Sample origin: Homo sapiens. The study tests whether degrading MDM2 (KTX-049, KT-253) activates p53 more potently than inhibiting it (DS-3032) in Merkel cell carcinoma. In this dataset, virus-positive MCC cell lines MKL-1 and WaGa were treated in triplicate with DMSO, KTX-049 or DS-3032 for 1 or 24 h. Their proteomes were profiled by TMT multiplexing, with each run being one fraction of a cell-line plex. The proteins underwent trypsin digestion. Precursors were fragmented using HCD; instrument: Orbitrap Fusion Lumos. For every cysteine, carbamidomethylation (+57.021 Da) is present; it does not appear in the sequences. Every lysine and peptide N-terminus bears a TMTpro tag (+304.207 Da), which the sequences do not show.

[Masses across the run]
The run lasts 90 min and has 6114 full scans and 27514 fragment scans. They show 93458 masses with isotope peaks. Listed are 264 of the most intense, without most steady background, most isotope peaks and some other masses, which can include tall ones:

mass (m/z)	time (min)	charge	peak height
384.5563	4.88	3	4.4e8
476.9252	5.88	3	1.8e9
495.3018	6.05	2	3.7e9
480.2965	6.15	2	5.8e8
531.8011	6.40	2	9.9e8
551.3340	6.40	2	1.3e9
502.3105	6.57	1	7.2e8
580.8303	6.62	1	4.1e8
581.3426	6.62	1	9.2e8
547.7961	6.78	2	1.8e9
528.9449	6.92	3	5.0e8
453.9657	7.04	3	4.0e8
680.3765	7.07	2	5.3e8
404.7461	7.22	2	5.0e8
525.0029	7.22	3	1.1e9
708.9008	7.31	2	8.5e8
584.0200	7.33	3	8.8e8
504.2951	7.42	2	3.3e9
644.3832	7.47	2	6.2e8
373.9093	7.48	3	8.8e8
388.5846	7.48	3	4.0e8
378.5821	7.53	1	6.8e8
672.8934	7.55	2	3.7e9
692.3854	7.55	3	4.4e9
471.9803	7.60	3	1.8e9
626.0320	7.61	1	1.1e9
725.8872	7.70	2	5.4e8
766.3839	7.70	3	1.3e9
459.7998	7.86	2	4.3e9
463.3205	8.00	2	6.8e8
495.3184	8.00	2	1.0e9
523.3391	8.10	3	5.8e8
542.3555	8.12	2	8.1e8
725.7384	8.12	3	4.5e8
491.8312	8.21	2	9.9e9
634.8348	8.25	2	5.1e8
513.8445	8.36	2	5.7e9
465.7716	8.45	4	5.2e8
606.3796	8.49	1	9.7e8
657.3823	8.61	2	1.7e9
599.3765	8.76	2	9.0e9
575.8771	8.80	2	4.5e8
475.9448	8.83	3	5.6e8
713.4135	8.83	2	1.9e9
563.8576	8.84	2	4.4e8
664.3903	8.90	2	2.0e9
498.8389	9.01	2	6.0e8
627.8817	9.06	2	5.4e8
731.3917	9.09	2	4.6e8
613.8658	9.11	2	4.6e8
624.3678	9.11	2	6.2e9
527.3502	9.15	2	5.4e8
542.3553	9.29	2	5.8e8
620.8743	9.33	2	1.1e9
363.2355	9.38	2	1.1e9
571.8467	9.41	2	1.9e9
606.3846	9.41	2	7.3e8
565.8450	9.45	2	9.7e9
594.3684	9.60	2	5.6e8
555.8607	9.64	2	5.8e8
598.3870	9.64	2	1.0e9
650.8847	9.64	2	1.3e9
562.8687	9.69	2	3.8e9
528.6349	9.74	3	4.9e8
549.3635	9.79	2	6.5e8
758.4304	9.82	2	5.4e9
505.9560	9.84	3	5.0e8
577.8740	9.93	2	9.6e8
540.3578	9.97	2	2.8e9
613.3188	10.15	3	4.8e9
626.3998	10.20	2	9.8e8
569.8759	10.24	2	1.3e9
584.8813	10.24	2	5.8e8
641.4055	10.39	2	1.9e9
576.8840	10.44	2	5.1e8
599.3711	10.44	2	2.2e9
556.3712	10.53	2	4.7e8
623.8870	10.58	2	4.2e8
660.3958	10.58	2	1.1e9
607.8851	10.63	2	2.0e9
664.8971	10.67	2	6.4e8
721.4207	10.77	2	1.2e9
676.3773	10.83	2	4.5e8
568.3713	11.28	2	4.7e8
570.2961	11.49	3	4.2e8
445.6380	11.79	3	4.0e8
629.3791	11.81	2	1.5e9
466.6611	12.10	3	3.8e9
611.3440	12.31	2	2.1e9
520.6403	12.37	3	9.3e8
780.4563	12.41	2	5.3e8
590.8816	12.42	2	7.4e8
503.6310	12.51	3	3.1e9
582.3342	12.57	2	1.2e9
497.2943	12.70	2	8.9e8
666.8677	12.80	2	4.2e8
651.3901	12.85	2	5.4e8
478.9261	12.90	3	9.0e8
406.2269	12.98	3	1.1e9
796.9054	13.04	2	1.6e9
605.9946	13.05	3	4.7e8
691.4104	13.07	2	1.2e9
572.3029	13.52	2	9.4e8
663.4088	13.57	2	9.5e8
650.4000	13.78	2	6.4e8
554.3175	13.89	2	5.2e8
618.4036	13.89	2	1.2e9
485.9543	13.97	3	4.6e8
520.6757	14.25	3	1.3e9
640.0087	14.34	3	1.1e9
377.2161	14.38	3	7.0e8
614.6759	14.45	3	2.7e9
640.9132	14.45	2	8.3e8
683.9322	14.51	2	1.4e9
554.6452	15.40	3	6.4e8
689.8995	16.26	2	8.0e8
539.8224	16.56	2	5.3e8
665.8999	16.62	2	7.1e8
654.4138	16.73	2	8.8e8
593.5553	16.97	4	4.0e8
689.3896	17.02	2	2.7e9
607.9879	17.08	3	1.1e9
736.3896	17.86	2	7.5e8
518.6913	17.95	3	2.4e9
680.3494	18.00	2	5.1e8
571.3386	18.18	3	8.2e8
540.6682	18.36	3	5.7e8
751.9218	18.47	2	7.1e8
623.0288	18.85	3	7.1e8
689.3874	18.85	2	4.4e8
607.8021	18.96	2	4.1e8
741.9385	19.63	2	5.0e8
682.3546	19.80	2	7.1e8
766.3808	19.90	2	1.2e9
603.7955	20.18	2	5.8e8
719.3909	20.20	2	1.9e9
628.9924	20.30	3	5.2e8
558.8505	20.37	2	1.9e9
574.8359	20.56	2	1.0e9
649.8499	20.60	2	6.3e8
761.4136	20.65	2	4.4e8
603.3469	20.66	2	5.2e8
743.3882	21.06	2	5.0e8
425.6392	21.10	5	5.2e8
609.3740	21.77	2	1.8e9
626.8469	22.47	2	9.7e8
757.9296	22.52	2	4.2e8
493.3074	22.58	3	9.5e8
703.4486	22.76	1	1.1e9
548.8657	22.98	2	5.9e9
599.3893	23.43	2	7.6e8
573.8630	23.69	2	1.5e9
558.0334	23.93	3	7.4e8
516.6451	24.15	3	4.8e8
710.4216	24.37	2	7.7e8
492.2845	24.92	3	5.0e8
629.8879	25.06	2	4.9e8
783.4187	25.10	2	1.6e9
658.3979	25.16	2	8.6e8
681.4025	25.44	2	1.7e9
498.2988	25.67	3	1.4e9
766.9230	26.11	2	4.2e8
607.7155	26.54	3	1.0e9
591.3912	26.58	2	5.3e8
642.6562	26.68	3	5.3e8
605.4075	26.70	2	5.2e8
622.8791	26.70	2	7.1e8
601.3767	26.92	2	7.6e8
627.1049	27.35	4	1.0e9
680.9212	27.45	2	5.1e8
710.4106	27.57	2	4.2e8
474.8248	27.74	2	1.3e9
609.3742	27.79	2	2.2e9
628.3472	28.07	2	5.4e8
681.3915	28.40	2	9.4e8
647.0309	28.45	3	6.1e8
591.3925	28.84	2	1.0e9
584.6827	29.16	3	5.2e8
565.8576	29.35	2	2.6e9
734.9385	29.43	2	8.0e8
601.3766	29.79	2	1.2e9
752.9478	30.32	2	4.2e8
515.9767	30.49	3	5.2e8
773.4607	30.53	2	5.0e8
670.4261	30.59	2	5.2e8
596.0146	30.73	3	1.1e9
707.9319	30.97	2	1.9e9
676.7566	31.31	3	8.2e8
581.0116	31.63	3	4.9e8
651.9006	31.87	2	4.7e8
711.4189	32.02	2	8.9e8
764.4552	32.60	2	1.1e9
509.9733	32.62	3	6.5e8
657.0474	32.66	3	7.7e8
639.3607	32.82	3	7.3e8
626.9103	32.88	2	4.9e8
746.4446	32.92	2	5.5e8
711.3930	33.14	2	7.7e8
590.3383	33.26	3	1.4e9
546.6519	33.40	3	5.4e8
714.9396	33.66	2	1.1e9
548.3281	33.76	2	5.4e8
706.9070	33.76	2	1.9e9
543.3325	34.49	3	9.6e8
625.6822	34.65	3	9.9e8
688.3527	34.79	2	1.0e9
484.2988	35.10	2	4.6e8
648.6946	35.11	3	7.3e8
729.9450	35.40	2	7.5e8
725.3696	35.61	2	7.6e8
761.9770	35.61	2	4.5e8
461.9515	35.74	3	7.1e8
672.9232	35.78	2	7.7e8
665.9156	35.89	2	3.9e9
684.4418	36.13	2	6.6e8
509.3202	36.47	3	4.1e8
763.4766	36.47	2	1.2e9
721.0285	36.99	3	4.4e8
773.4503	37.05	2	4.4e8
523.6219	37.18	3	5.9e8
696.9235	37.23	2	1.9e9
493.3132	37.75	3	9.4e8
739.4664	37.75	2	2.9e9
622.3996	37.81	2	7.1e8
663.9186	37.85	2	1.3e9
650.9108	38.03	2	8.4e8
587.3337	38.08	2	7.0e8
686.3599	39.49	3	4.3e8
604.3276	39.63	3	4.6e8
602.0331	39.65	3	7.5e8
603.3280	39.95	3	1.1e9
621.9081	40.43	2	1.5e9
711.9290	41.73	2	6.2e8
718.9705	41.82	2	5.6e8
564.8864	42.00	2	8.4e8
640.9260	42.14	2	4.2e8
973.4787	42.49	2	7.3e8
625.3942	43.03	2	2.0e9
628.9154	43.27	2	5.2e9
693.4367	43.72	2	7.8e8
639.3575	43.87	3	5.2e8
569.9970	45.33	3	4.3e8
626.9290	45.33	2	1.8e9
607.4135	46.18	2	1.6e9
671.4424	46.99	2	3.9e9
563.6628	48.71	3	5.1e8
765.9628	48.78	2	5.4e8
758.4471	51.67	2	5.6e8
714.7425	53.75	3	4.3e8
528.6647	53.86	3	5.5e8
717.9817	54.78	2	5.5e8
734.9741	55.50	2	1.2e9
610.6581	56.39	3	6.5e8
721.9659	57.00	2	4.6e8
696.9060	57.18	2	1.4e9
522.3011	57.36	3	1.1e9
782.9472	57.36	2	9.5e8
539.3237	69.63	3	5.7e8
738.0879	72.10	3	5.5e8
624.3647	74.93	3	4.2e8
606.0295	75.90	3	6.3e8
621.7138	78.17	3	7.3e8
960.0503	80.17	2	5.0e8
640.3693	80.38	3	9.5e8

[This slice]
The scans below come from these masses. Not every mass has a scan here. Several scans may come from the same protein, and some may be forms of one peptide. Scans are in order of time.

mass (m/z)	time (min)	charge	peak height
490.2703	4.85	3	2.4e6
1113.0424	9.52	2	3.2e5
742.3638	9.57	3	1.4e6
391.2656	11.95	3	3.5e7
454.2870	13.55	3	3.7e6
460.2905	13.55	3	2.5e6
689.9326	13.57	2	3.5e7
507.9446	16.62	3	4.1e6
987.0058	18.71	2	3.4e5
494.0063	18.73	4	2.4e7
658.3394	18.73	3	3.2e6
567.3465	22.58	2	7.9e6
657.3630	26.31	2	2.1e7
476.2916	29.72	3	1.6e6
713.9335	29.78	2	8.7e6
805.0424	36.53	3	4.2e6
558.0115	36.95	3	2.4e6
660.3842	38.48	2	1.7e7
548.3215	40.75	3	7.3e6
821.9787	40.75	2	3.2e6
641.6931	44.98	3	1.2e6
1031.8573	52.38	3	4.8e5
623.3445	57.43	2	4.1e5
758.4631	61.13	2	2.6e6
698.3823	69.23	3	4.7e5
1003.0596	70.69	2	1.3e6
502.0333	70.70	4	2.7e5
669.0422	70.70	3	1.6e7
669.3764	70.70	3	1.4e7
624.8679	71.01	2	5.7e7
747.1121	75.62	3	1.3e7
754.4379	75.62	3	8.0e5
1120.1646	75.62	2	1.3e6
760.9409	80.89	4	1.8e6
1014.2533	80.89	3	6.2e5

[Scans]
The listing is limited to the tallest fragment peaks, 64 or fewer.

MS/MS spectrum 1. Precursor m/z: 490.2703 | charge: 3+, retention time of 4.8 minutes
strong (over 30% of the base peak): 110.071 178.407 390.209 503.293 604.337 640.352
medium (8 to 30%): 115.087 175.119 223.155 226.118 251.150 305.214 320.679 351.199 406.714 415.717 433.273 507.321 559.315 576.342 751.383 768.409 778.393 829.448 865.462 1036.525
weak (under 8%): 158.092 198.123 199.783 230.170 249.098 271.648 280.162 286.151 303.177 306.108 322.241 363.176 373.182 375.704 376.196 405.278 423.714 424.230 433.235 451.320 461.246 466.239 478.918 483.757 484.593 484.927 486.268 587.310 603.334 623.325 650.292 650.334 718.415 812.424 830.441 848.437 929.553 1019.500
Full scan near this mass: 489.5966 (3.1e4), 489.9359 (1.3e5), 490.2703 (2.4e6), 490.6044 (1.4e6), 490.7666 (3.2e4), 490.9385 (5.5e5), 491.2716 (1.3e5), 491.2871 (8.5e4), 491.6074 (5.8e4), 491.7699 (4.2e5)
First choice: QGNPQHLSQR 0.99
From: B-cell lymphoma/leukemia 11B (BCL11B, Q9C0K0)
Marked peaks: 604.337 -> b3, 640.352 -> y5, 503.293 -> y4, 390.209 -> y3, 110.071 -> immonium H, 865.462 -> y7, 433.273 -> b1, 175.119 -> y1, 320.679 -> y5++, 829.448 -> b5, 751.383 -> y6-NH3, 576.342 -> a3, 768.409 -> y6, 251.150 -> int. HL, 226.118 -> int. PQ, 1036.525 -> y9, 305.214 -> whole tag, 223.155 -> int. HL-CO, 373.182 -> y3-NH3, 433.235 -> y7++, 623.325 -> y5-NH3, 376.196 -> y6-NH3++, 303.177 -> y2, 1019.500 -> y9-NH3, 848.437 -> y7-NH3, 158.092 -> y1-NH3, 587.310 -> b3-NH3, 405.278 -> a1, 424.230 -> y7-H2O++, 286.151 -> y2-NH3, 198.123 -> int. PQ-CO, 484.927 -> parent-NH3+++ iso1, 483.757 -> b6++, 363.176 -> int. PQH, 375.704 -> y6-H2O++, 484.593 -> parent-NH3+++, 486.268 -> y4-NH3, 466.239 -> int. QHLS, 812.424 -> b5-NH3

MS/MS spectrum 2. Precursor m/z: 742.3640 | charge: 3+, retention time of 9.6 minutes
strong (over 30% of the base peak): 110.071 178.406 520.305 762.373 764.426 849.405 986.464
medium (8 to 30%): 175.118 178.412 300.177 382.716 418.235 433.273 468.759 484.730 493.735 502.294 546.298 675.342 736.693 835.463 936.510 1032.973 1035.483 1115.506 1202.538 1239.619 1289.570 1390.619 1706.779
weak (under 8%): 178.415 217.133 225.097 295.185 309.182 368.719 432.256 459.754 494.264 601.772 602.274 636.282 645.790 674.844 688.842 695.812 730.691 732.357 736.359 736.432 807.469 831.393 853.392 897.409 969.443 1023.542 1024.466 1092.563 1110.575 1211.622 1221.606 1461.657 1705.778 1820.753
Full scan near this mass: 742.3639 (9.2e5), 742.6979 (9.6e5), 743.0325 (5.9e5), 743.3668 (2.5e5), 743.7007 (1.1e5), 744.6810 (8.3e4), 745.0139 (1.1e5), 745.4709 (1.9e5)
First choice: QSPFATSSEHSSENGSLR 0.99
From: B-cell lymphoma/leukemia 11B (BCL11B, Q9C0K0)
Marked peaks: 849.405 -> y8, 520.305 -> b2, 986.464 -> y9, 762.373 -> y7, 764.426 -> b4, 110.071 -> immonium H, 835.463 -> b5, 502.294 -> b2-H2O, 493.735 -> y9++, 1289.570 -> y12, 1239.619 -> b9, 433.273 -> b1, 736.693 -> parent-NH3+++, 1202.538 -> y11, 546.298 -> y5, 1390.619 -> y13, 175.118 -> y1, 1115.506 -> y10, 484.730 -> y9-H2O++, 675.342 -> y6, 936.510 -> b6, 1706.779 -> y16 iso1, 897.409 -> b14++, 853.392 -> y16++, 736.359 -> parent-H2O+++, 695.812 -> y13++, 688.842 -> b10++, 1461.657 -> y14, 1705.778 -> y16, 732.357 -> b11++, 225.097 -> int. HS, 736.432 -> a4, 1023.542 -> b7, 969.443 -> b16++, 831.393 -> y8-H2O, 1221.606 -> b9-H2O, 1110.575 -> b8, 1092.563 -> b8-H2O, 432.256 -> y4, 602.274 -> y11++ iso1, 601.772 -> y11++, 807.469 -> a5, 1211.622 -> a9, 636.282 -> y12-H2O++

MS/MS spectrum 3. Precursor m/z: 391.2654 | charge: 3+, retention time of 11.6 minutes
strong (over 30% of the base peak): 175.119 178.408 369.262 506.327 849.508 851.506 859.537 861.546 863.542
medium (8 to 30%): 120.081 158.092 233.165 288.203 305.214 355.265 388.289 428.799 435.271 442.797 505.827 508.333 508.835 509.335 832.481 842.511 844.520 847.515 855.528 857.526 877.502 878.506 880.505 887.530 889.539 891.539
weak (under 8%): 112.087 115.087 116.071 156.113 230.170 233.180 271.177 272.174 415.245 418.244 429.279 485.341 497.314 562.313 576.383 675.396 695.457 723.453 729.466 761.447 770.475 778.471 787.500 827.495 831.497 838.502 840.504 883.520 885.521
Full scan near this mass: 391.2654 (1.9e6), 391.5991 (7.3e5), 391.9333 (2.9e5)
First choice: no confident match

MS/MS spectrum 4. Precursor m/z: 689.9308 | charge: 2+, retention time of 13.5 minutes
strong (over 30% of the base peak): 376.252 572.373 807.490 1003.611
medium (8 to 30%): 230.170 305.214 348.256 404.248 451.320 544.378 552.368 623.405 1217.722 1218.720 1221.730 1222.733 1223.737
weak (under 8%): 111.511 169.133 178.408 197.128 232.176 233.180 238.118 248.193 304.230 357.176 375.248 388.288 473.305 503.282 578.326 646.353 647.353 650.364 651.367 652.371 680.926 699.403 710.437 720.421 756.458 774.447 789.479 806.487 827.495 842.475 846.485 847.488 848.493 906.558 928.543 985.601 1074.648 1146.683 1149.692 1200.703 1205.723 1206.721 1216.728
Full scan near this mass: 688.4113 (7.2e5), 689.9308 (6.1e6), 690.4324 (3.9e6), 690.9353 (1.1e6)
First choice: APVPSATK 0.99
From: Phosphatidylinositol 3,4,5-trisphosphate 5-phosphatase 2 (INPPL1, O15357)
Marked peaks: 807.490 -> y5, 376.252 -> b1, 1003.611 -> y7, 572.373 -> b3, 348.256 -> a1, 544.378 -> a3, 451.320 -> y1, 552.368 -> y2, 305.214 -> whole tag, 623.405 -> y3, 404.248 -> y5++, 473.305 -> b2, 710.437 -> y4, 789.479 -> y5-H2O, 906.558 -> y6, 827.495 -> b6, 756.458 -> b5, 169.133 -> int. PV-CO, 928.543 -> b7, 985.601 -> y7-H2O, 680.926 -> parent-H2O++, 197.128 -> int. PV, 357.176 -> int. PSAT

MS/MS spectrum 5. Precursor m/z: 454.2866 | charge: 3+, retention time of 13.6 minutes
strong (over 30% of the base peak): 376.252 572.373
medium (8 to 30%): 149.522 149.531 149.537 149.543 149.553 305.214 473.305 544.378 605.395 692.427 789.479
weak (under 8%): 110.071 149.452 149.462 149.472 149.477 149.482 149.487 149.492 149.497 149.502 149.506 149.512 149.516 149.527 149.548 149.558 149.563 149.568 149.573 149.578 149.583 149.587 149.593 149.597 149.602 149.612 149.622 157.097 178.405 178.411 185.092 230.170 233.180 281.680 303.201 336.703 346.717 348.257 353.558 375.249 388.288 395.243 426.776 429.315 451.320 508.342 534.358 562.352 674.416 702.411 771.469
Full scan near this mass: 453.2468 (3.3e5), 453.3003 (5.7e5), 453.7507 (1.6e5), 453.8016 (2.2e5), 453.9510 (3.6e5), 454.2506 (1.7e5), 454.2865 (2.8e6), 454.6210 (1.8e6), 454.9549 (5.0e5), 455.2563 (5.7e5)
Against scan 4, this peptide measures about 18.01 Da lighter. The peaks in common include that scan's b1, b2, b3 and y1. Shifted by that mass, divided by the ion's charge: scan 4's y2 to 534.358, y3 to 605.395, y4 to 692.427, y5 to 789.479, y5++ to 395.243.
First choice: APVPSAT(-18.01)K 0.90
From: Phosphatidylinositol 3,4,5-trisphosphate 5-phosphatase 2 (INPPL1, O15357)
Marked peaks: 376.252 -> b1, 572.373 -> b3, 692.427 -> y4, 544.378 -> a3, 605.395 -> y3, 789.479 -> y5, 473.305 -> b2, 305.214 -> whole tag, 348.257 -> a1, 157.097 -> int. PS-CO, 303.201 -> y3++, 346.717 -> y4++, 395.243 -> y5++, 674.416 -> y4-H2O, 451.320 -> y1, 534.358 -> y2, 185.092 -> int. PS, 771.469 -> y5-H2O

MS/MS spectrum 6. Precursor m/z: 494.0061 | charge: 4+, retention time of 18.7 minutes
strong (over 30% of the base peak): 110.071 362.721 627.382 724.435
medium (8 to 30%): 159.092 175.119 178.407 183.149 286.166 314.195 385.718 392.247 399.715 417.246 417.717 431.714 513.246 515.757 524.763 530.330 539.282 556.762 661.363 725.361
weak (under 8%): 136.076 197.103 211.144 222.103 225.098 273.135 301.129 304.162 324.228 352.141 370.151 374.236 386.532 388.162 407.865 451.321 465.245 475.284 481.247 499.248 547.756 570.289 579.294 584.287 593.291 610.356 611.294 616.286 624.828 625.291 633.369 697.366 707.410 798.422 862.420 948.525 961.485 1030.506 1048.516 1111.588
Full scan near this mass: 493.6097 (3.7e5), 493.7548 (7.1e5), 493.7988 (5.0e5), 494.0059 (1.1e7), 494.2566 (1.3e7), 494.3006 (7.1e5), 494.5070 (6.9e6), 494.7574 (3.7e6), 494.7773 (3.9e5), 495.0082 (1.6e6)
First choice: SM(+15.99)WHYSHPPLLER 0.99
From: CAAX prenyl protease 1 homolog (ZMPSTE24, O75844)
Marked peaks: 627.382 -> y5, 110.071 -> immonium H, 362.721 -> y6++, 724.435 -> y6, 314.195 -> y5++, 530.330 -> y4, 417.246 -> y3, 431.714 -> b4++, 175.119 -> y1, 159.092 -> immonium W, 725.361 -> b3, 539.282 -> b2, 556.762 -> b6++, 183.149 -> int. PL-CO, 392.247 -> b1, 661.363 -> b3-CH4SO, 513.246 -> b5++, 475.284 -> b2-CH4SO, 547.756 -> b6-H2O++, 197.103 -> int. SH-CO, 948.525 -> y8, 798.422 -> b4-CH4SO, 301.129 -> int. HY, 370.151 -> int. HYS-H2O, 211.144 -> int. PL, 625.291 -> b7++, 388.162 -> int. HYS, 273.135 -> int. HY-CO, 697.366 -> a3, 1048.516 -> b6-CH4SO, 610.356 -> y5-NH3, 862.420 -> b4, 1111.588 -> y9, 304.162 -> y2, 136.076 -> immonium Y, 616.286 -> b7-H2O++, 624.828 -> y10++, 961.485 -> b5-CH4SO, 225.098 -> int. SH, 707.410 -> y6-NH3, 324.228 -> int. PLL

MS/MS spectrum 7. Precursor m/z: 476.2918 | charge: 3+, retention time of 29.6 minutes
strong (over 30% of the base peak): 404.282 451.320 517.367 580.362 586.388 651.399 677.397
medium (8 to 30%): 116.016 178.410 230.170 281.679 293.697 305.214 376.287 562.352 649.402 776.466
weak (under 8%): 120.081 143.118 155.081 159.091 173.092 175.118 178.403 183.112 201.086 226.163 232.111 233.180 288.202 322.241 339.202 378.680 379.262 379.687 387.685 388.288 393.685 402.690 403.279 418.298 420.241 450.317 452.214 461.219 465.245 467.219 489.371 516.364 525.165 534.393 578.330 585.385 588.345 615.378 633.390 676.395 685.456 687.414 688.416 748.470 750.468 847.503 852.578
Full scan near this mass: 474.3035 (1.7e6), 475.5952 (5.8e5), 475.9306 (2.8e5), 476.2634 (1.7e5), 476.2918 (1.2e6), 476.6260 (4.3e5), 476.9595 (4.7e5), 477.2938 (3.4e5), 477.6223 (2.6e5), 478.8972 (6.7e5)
First choice: VLCVAEK 0.99
From: DNA topoisomerase 3-alpha (TOP3A, Q13472)
Marked peaks: 517.367 -> b2, 677.397 -> b3, 404.282 -> b1, 451.320 -> y1, 580.362 -> y2, 651.399 -> y3, 649.402 -> a3, 305.214 -> whole tag, 562.352 -> y2-H2O, 776.466 -> b4, 376.287 -> a1, 281.679 -> y2-H2O++, 750.468 -> y4, 173.092 -> int. AE-CO, 748.470 -> a4, 489.371 -> a2, 201.086 -> int. AE, 226.163 -> y1++, 847.503 -> b5, 633.390 -> y3-H2O

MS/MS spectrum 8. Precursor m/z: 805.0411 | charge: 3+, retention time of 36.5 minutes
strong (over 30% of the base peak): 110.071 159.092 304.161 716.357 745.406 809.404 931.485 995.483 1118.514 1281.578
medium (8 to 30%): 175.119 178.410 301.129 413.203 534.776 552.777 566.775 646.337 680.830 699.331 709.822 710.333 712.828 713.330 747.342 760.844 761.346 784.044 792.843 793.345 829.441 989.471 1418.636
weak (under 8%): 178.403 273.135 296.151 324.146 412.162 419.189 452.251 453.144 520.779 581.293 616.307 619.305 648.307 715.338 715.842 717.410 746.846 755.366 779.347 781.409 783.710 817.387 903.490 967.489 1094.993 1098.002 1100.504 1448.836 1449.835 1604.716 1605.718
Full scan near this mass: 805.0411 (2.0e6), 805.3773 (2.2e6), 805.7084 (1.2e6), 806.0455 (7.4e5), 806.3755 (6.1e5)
First choice: M(+15.99)EEVWHYECIPSIDER 0.99
From: BEN domain-containing protein 3 (BEND3, Q5T5X7)
Marked peaks: 304.161 -> y2, 716.357 -> y6, 1281.578 -> y10, 110.071 -> immonium H, 809.404 -> b4, 1118.514 -> y9, 745.406 -> b4-CH4SO, 159.092 -> immonium W, 995.483 -> b5, 931.485 -> b5-CH4SO, 710.333 -> b3, 989.471 -> y8, 175.119 -> y1, 1418.636 -> y11, 646.337 -> b3-CH4SO, 566.775 -> b6++, 829.441 -> y7, 713.330 -> b8++ iso1, 712.828 -> b8++, 709.822 -> y11++, 793.345 -> b9++ iso1, 792.843 -> b9++, 301.129 -> int. HY, 413.203 -> int. PSID, 699.331 -> y6-NH3, 1605.718 -> y12 iso1, 324.146 -> int. WH, 967.489 -> a5, 273.135 -> int. HY-CO, 1100.504 -> y9-H2O, 781.409 -> a4, 648.307 -> b7++, 783.710 -> parent-CH4SO+++, 1604.716 -> y12, 453.144 -> int. YEC, 581.293 -> b2, 296.151 -> int. WH-CO, 452.251 -> b1, 419.189 -> y3, 619.305 -> y5

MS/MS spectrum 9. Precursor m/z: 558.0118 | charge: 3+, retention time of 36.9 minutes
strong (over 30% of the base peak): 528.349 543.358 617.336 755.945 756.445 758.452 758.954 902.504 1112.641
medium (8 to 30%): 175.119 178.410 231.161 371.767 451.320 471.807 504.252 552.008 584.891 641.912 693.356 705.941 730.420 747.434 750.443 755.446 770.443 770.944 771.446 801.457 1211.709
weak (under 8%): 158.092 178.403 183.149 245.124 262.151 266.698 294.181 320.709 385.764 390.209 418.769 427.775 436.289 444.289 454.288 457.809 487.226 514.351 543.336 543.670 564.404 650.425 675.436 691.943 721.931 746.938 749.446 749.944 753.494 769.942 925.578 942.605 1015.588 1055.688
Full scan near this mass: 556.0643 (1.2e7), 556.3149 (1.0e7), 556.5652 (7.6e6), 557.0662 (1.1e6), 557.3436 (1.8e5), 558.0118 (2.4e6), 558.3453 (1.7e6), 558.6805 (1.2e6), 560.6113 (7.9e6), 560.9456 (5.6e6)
First choice: RVPLTALLNQSR 0.99
From: TRIO and F-actin-binding protein (TRIOBP, Q9H2D6)
Marked peaks: 1112.641 -> y10, 543.358 -> b2-NH3, 528.349 -> b7++, 902.504 -> y8, 617.336 -> y5, 584.891 -> b8++, 730.420 -> y6, 801.457 -> y7, 175.119 -> y1, 641.912 -> b9++, 504.252 -> y4, 1211.709 -> y11, 231.161 -> b1++, 552.008 -> parent-H2O+++, 471.807 -> b6++, 705.941 -> b10++, 1015.588 -> y9, 158.092 -> y1-NH3, 487.226 -> y4-NH3, 753.494 -> b4-NH3, 942.605 -> b6, 245.124 -> y2-NH3, 925.578 -> b6-NH3, 427.775 -> b5-NH3++, 1055.688 -> b7, 262.151 -> y2, 385.764 -> b4++, 436.289 -> b5++, 320.709 -> b3-NH3++, 390.209 -> y3

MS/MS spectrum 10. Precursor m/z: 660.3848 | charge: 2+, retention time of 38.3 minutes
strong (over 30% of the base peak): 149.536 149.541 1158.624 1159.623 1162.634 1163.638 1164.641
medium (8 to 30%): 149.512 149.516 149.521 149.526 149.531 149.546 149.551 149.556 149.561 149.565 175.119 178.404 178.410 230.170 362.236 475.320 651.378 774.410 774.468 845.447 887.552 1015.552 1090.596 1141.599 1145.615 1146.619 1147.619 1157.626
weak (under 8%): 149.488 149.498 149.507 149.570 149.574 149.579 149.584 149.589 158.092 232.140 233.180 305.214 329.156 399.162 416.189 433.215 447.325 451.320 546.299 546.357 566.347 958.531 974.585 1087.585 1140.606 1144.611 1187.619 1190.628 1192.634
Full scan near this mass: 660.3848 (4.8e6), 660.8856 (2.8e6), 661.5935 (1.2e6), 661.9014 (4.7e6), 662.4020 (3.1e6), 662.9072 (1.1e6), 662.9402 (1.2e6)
First choice: GIADLLSNGR 0.99
From: DNA topoisomerase 3-alpha (TOP3A, Q13472)
Marked peaks: 774.468 -> b5, 887.552 -> b6, 845.447 -> y8, 175.119 -> y1, 475.320 -> b2, 362.236 -> b1, 774.410 -> y7, 651.378 -> parent-H2O++, 329.156 -> y3-NH3, 305.214 -> whole tag, 546.357 -> b3, 433.215 -> y4, 546.299 -> y5, 232.140 -> y2, 158.092 -> y1-NH3, 958.531 -> y9, 416.189 -> y4-NH3, 974.585 -> b7, 447.325 -> a2

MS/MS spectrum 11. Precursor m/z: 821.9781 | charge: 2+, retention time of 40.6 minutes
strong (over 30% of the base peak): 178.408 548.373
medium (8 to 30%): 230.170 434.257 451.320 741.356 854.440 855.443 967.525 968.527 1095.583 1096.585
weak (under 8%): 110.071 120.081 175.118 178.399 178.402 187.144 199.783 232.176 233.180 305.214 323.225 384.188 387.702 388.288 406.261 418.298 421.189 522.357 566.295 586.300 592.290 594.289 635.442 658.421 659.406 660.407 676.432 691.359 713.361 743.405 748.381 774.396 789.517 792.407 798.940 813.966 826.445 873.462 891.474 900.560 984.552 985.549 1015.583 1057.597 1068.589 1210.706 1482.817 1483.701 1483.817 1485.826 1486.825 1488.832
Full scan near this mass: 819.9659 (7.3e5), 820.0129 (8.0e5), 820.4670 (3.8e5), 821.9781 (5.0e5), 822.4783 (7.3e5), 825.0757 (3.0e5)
First choice: ECFLIQPK 0.99
From: Protein CMSS1 (CMSS1, Q9BQ75)
Marked peaks: 548.373 -> y2, 855.443 -> b4 iso1, 854.440 -> b4, 451.320 -> y1, 967.525 -> b5, 741.356 -> b3, 1095.583 -> b6, 434.257 -> b1, 305.214 -> whole tag, 676.432 -> y3, 659.406 -> y3-NH3, 594.289 -> b2, 658.421 -> y3-H2O, 826.445 -> a4, 713.361 -> a3, 789.517 -> y4, 120.081 -> immonium F, 421.189 -> int. CFL, 566.295 -> a2, 406.261 -> a1

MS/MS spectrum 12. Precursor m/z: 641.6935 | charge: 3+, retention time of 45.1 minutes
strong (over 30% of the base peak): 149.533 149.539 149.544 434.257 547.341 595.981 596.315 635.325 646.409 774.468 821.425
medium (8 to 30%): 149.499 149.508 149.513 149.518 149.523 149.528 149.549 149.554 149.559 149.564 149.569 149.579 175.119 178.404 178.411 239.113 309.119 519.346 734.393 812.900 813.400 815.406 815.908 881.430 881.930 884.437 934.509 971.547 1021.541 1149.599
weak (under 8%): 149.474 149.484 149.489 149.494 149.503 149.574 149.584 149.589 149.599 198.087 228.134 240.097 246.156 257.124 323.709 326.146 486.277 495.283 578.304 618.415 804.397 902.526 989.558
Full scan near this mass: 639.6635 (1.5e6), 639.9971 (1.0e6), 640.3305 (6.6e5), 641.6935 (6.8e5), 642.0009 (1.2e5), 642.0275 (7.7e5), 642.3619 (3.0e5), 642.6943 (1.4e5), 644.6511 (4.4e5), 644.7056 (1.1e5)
First choice: EIVQQSLSVGNFAAR 0.99
From: BEN domain-containing protein 3 (BEND3, Q5T5X7)
Marked peaks: 547.341 -> b2, 646.409 -> b3, 821.425 -> y8, 635.325 -> y6, 774.468 -> b4, 434.257 -> b1, 1021.541 -> y10, 734.393 -> y7, 934.509 -> y9, 175.119 -> y1, 971.547 -> b6-H2O, 1149.599 -> y11, 519.346 -> a2, 228.134 -> int. VQ, 578.304 -> y5, 618.415 -> a3, 989.558 -> b6, 804.397 -> y8-NH3, 257.124 -> int. QQ, 246.156 -> y2, 902.526 -> b5

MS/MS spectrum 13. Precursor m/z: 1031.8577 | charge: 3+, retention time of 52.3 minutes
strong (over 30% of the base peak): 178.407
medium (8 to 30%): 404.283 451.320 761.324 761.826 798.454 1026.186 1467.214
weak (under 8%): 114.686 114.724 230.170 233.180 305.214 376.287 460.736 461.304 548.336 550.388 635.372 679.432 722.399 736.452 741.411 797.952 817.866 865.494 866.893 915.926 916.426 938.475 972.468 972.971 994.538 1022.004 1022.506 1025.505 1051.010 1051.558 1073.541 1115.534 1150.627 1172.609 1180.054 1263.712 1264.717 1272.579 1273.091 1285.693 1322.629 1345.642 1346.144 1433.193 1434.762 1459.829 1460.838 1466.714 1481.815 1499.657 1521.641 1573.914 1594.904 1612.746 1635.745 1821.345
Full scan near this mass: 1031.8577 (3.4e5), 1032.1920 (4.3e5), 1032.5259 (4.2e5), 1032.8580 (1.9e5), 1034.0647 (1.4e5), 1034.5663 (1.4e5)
First choice: no confident match

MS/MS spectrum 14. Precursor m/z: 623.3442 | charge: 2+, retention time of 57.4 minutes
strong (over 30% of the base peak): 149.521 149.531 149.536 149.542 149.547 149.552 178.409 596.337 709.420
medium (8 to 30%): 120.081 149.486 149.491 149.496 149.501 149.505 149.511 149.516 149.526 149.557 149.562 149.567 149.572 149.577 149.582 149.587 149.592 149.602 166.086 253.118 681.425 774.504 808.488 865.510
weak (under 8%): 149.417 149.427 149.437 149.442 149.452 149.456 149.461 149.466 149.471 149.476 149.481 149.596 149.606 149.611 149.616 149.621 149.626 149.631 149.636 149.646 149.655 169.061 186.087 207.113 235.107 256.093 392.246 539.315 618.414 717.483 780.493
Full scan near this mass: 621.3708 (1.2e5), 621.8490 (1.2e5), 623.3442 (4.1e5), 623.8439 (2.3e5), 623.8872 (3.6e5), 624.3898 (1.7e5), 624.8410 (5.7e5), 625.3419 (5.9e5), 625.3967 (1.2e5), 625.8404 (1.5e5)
First choice: SFGLVGQSF 0.99
From: Gamma-tubulin complex component 3 (TUBGCP3, Q96CW5)
Marked peaks: 709.420 -> b4, 596.337 -> b3, 808.488 -> b5, 681.425 -> a4, 253.118 -> y2, 166.086 -> y1, 865.510 -> b6, 120.081 -> immonium F, 235.107 -> y2-H2O, 392.246 -> b1, 780.493 -> a5, 539.315 -> b2

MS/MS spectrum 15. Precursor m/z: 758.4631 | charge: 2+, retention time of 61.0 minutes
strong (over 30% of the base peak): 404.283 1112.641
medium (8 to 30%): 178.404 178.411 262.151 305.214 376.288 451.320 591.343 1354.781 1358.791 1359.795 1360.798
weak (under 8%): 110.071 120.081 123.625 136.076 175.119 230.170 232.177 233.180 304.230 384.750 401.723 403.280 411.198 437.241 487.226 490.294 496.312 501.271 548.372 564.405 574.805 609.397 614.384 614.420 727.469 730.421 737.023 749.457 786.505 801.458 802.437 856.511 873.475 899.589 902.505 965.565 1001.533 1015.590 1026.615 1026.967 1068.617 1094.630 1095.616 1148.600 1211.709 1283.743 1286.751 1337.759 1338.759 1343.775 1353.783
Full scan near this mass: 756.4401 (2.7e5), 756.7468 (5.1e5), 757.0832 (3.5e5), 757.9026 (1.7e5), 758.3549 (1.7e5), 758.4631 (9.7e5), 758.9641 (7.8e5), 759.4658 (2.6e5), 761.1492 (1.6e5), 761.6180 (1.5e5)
Relative to scan 9, this peptide measures about 156.10 Da lighter. Shared peaks include that scan's y1, y2, y6, y7, y8, y9 and y10. Moved by the same mass: that scan's b6 to 786.505 (b5 here), b7 to 899.589 (b6 here).
First choice: VPLTALLNQSR 0.99
From: TRIO and F-actin-binding protein (TRIOBP, Q9H2D6)
Marked peaks: 1112.641 -> y10, 404.283 -> b1, 376.288 -> a1, 305.214 -> whole tag, 262.151 -> y2, 902.505 -> y8, 175.119 -> y1, 1095.616 -> y10-NH3, 786.505 -> b5, 899.589 -> b6, 614.420 -> b3, 749.457 -> parent-H2O++, 801.458 -> y7, 496.312 -> int. PLTAL, 1015.590 -> y9, 1094.630 -> y10-H2O, 609.397 -> int. PLTALL, 487.226 -> y4-NH3, 730.421 -> y6

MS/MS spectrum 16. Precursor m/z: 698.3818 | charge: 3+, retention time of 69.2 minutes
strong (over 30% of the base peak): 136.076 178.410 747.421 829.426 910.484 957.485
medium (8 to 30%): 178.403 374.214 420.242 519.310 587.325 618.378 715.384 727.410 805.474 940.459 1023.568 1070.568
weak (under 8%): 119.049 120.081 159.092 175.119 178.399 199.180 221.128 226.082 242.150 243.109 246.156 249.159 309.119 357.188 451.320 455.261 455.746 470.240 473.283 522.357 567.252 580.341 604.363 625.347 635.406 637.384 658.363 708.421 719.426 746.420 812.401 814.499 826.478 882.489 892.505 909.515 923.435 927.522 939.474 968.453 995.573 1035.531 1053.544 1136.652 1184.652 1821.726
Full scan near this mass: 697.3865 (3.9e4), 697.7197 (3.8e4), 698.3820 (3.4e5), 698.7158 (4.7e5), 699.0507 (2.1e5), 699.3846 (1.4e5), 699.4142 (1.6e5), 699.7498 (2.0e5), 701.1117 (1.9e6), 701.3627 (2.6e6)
First choice: DVVEYLLQNGANVQAR 0.99
From: Poly [ADP-ribose] polymerase tankyrase-2 (TNKS2, Q9H2K2)
Marked peaks: 747.421 -> b4, 910.484 -> b5, 136.076 -> immonium Y, 829.426 -> y8, 957.485 -> y9, 715.384 -> y7, 618.378 -> b3, 1023.568 -> b6, 519.310 -> b2, 940.459 -> y9-NH3, 1070.568 -> y10, 374.214 -> y3, 420.242 -> b1, 587.325 -> y5, 882.489 -> a5, 175.119 -> y1, 1053.544 -> y10-NH3, 246.156 -> y2, 658.363 -> y6, 812.401 -> y8-NH3, 473.283 -> y4, 1136.652 -> b7, 242.150 -> int. LQ, 995.573 -> a6, 357.188 -> y3-NH3, 719.426 -> a4, 243.109 -> int. QN

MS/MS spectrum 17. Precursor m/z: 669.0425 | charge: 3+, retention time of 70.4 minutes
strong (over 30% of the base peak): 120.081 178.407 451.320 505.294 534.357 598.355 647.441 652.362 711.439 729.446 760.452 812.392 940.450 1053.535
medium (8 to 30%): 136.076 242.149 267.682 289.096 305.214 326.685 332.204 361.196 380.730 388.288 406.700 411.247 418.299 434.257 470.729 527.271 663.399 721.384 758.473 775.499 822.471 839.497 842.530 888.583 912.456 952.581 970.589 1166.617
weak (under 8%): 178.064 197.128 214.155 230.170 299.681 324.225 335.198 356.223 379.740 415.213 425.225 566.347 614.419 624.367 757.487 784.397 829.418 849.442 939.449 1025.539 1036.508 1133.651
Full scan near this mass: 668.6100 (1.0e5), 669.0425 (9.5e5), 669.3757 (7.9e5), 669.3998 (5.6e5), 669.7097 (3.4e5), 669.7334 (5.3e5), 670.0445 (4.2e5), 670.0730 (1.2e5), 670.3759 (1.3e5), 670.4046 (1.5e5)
First choice: EAFCQLLQLM(+15.99)K 0.99
From: Phosphatidylinositol 3,4,5-trisphosphate 5-phosphatase 2 (INPPL1, O15357)
Marked peaks: 940.450 -> b5, 652.362 -> b3, 505.294 -> b2, 451.320 -> y1, 598.355 -> y2, 534.357 -> y2-CH4SO, 1053.535 -> b6, 812.392 -> b4, 120.081 -> immonium F, 647.441 -> y3-CH4SO, 711.439 -> y3, 289.096 -> int. CQ, 839.497 -> y4, 775.499 -> y4-CH4SO, 242.149 -> int. QL, 1166.617 -> b7, 434.257 -> b1, 822.471 -> y4-NH3, 305.214 -> whole tag, 888.583 -> y5-CH4SO, 912.456 -> a5, 952.581 -> y5, 267.682 -> y2-CH4SO++, 1025.539 -> a6, 299.681 -> y2++, 624.367 -> a3, 356.223 -> y3++, 214.155 -> int. QL-CO, 784.397 -> a4, 1036.508 -> b6-NH3, 324.225 -> y3-CH4SO++
Likely co-fragmented peptide: LPVDLQYLPPDK, 3+, precursor 669.40. Ions: 566.347 -> y2, 614.419 -> b3, 663.399 -> y3, 729.446 -> b4, 760.452 -> y4, 842.530 -> b5, 970.589 -> b6, 1133.651 -> b7

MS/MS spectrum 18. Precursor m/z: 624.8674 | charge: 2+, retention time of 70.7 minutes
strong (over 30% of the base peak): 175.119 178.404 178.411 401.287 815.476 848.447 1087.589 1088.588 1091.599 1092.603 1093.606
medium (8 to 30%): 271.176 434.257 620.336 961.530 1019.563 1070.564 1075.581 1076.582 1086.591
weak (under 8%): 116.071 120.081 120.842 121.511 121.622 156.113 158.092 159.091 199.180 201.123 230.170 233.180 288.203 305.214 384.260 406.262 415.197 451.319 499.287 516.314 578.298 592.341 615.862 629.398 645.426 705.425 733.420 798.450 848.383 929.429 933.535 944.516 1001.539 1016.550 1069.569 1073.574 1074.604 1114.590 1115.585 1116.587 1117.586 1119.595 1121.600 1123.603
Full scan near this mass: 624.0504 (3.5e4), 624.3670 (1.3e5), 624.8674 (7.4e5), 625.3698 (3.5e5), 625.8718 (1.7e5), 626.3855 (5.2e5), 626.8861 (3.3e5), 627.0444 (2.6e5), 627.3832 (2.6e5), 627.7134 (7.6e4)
First choice: EWLDLLR 0.99
From: Phosphatidylinositol 3,4,5-trisphosphate 5-phosphatase 2 (INPPL1, O15357)
Marked peaks: 401.287 -> y3, 848.447 -> b4, 175.119 -> y1, 815.476 -> y6, 961.530 -> b5, 434.257 -> b1, 620.336 -> b2, 271.176 -> y2-NH3, 733.420 -> b3, 516.314 -> y4, 158.092 -> y1-NH3, 288.203 -> y2, 415.197 -> int. WLD, 499.287 -> y4-NH3, 305.214 -> whole tag, 615.862 -> parent-H2O++, 384.260 -> y3-NH3, 592.341 -> a2, 159.091 -> immonium W, 629.398 -> y5, 933.535 -> a5, 798.450 -> y6-NH3, 705.425 -> a3, 406.262 -> a1

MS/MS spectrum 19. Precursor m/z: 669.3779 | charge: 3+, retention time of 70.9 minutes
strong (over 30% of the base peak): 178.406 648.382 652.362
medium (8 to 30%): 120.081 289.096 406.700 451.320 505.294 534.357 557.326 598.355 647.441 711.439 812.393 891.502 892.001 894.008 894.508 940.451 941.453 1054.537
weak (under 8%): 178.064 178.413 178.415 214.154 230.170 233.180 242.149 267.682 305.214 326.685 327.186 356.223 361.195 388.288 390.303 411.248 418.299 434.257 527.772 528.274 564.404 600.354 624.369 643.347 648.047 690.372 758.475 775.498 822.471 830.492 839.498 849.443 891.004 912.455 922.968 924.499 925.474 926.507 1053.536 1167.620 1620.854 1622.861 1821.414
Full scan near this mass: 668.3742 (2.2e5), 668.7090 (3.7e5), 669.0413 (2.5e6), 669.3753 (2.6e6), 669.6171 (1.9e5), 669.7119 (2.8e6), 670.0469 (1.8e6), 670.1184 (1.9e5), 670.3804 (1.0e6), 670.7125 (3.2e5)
First choice: EAFCQLLQLM(+15.99)K via the M+1 peak 0.99
From: Phosphatidylinositol 3,4,5-trisphosphate 5-phosphatase 2 (INPPL1, O15357)
Marked peaks: 652.362 -> b3, 505.294 -> b2, 451.320 -> y1, 941.453 -> b5 iso1, 940.451 -> b5, 120.081 -> immonium F, 534.357 -> y2-CH4SO, 598.355 -> y2, 711.439 -> y3, 812.393 -> b4, 647.441 -> y3-CH4SO, 1054.537 -> b6 iso1, 434.257 -> b1, 1053.536 -> b6, 305.214 -> whole tag, 775.498 -> y4-CH4SO, 839.498 -> y4, 822.471 -> y4-NH3, 912.455 -> a5, 624.369 -> a3, 356.223 -> y3++

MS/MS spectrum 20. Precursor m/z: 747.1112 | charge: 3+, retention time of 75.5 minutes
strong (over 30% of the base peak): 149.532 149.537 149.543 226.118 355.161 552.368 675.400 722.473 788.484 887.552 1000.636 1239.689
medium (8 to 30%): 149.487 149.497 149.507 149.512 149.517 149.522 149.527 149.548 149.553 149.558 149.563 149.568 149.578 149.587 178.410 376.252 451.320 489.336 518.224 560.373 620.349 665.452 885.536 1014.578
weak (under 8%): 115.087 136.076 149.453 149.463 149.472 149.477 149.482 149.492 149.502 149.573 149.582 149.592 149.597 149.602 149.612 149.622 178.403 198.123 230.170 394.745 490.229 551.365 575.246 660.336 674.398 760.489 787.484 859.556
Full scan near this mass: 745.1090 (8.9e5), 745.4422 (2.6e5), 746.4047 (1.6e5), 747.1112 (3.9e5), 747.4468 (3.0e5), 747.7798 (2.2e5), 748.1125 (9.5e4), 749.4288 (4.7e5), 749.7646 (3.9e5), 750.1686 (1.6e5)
First choice: ALADIVIPQEYGITK 0.99
From: Inositol hexakisphosphate and diphosphoinositol-pentakisphosphate kinase 2 (PPIP5K2, O43314)
Marked peaks: 887.552 -> b6, 675.400 -> b4, 788.484 -> b5, 552.368 -> y2, 1000.636 -> b7, 355.161 -> int. PQE, 722.473 -> y4, 226.118 -> int. PQ, 1239.689 -> y8, 451.320 -> y1, 885.536 -> y5, 1014.578 -> y6, 620.349 -> y8++, 665.452 -> y3, 489.336 -> b2, 560.373 -> b3, 376.252 -> b1, 518.224 -> int. PQEY, 198.123 -> int. PQ-CO, 575.246 -> int. PQEYG, 760.489 -> a5, 859.556 -> a6, 136.076 -> immonium Y

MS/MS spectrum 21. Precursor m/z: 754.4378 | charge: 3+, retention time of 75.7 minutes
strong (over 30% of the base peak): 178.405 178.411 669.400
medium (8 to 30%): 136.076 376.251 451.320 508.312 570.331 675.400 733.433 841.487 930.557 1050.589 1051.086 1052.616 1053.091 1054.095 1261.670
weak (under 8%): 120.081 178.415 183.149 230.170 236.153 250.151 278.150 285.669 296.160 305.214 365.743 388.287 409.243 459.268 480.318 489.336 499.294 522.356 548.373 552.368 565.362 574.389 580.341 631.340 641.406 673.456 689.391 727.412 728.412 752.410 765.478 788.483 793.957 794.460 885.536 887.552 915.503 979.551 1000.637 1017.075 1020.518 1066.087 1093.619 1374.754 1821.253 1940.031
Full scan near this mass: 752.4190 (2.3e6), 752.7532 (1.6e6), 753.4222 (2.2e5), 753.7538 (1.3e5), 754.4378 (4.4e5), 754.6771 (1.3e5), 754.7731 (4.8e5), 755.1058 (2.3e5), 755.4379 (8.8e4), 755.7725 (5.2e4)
Relative to scan 20, this peptide measures about 21.98 Da heavier. Recurring here: scan 20's b2, b4, b5, b6, b7, y1, y2 and y5. Shifted by that mass, divided by the ion's charge: that scan's y8 to 1261.670, y8++ to 631.340.
First choice: ALADIVIPQEYGITK and a sodium ion in place of a proton (+21.982 Da), position not fixed by the fragments 0.90
From: Inositol hexakisphosphate and diphosphoinositol-pentakisphosphate kinase 2 (PPIP5K2, O43314)
Marked peaks: 1261.670 -> y8, 675.400 -> b4, 451.320 -> y1, 136.076 -> immonium Y, 376.251 -> b1, 794.460 -> y11++ iso1, 788.483 -> b5, 887.552 -> b6, 631.340 -> y8++, 793.957 -> y11++, 305.214 -> whole tag, 728.412 -> y10-H2O++, 1000.637 -> b7, 552.368 -> y2, 885.536 -> y5, 489.336 -> b2, 1374.754 -> y9

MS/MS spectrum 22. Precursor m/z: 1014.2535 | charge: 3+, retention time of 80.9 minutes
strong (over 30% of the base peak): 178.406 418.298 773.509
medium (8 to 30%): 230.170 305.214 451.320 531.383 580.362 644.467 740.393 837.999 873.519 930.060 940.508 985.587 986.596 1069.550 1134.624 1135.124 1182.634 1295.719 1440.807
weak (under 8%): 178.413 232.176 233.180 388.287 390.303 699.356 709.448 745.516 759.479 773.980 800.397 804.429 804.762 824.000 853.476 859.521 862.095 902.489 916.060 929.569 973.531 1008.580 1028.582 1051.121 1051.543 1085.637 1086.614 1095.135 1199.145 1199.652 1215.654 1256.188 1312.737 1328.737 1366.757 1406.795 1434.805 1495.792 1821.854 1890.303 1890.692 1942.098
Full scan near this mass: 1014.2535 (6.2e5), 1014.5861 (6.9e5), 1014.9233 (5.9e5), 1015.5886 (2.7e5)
First choice: LILEPDKQEALIESLCEK 0.99
From: Eukaryotic translation initiation factor 3 subunit M (EIF3M, Q7L2H7)
Marked peaks: 418.298 -> b1, 773.509 -> b4, 531.383 -> b2, 451.320 -> y1, 740.393 -> y3, 873.519 -> b10++, 940.508 -> y5, 930.060 -> b11++, 1135.124 -> y14++ iso1, 644.467 -> b3, 1069.550 -> y6, 986.596 -> b12++, 1182.634 -> y7, 305.214 -> whole tag, 580.362 -> y2, 1134.624 -> y14++, 985.587 -> b6, 837.999 -> b9++, 1295.719 -> y8, 1028.582 -> y12++, 390.303 -> a1, 1008.580 -> parent-NH3+++, 1366.757 -> y9, 1051.121 -> b13++, 853.476 -> y4, 709.448 -> b7++, 1199.652 -> y15++ iso1, 745.516 -> a4, 1495.792 -> y10, 1051.543 -> y6-H2O, 973.531 -> int. PDKQEA, 902.489 -> int. PDKQE, 1199.145 -> y15++, 1085.637 -> b14-H2O++

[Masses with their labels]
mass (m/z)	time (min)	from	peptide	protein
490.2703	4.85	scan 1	QGNPQHLSQR	BCL11B
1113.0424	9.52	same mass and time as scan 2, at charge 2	QSPFATSSEHSSENGSLR	BCL11B
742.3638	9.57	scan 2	QSPFATSSEHSSENGSLR	BCL11B
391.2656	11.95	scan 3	not assigned	-
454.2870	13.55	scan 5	APVPSAT(-18.01)K	INPPL1
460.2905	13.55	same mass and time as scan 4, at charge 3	APVPSATK	INPPL1
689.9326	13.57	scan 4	APVPSATK	INPPL1
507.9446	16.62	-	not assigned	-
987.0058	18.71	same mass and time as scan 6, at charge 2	SM(+15.99)WHYSHPPLLER	ZMPSTE24
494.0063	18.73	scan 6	SM(+15.99)WHYSHPPLLER	ZMPSTE24
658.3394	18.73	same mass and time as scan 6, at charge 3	SM(+15.99)WHYSHPPLLER	ZMPSTE24
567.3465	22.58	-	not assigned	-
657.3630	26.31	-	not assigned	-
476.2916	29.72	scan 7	VLCVAEK	TOP3A
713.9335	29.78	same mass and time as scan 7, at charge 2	VLCVAEK	TOP3A
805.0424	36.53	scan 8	M(+15.99)EEVWHYECIPSIDER	BEND3
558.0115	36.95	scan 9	RVPLTALLNQSR	TRIOBP
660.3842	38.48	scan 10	GIADLLSNGR	TOP3A
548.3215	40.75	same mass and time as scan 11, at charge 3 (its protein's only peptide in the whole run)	ECFLIQPK	CMSS1 (rests on one peptide)
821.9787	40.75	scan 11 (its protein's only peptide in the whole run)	ECFLIQPK	CMSS1 (rests on one peptide)
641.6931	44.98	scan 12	EIVQQSLSVGNFAAR	BEND3
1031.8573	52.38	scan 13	not assigned	-
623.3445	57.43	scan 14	SFGLVGQSF	TUBGCP3
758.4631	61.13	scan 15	VPLTALLNQSR	TRIOBP
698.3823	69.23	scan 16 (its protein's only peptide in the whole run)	DVVEYLLQNGANVQAR	TNKS2 (rests on one peptide)
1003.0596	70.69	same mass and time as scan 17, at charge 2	EAFCQLLQLM(+15.99)K	INPPL1
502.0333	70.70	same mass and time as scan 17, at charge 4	EAFCQLLQLM(+15.99)K	INPPL1
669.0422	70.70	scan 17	EAFCQLLQLM(+15.99)K	INPPL1
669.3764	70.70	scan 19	EAFCQLLQLM(+15.99)K via the M+1 peak	INPPL1
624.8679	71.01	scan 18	EWLDLLR	INPPL1
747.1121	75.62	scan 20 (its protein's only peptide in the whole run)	ALADIVIPQEYGITK	PPIP5K2 (rests on one peptide)
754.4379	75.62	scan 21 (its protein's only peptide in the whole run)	ALADIVIPQEYGITK and a sodium ion in place of a proton (+21.982 Da), position not fixed by the fragments	PPIP5K2 (rests on one peptide)
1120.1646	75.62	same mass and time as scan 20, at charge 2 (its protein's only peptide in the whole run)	ALADIVIPQEYGITK	PPIP5K2 (rests on one peptide)
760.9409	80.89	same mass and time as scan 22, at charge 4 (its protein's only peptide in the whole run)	LILEPDKQEALIESLCEK	EIF3M (rests on one peptide)
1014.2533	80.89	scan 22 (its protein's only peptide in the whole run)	LILEPDKQEALIESLCEK	EIF3M (rests on one peptide)

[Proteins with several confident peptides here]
- Scans 1 and 2: 2 peptides of B-cell lymphoma/leukemia 11B (BCL11B, Q9C0K0). These scans cover residues 6-15 and 734-751 of its 894 residues.
- Scans 4, 5, 17, 18 and 19: 3 peptides of Phosphatidylinositol 3,4,5-trisphosphate 5-phosphatase 2 (INPPL1, O15357). These scans cover residues 402-412, 480-486 and 1007-1014 of its 1258 residues.
- Scans 7 and 10: 2 peptides of DNA topoisomerase 3-alpha (TOP3A, Q13472). These scans cover residues 36-42 and 48-57 of its 1001 residues.
- Scans 8 and 12: 2 peptides of BEN domain-containing protein 3 (BEND3, Q5T5X7). These scans cover residues 728-742 and 793-808 of its 828 residues.
- Scans 9 and 15: 2 peptides of TRIO and F-actin-binding protein (TRIOBP, Q9H2D6). These scans cover residues 2043-2054 of its 2365 residues.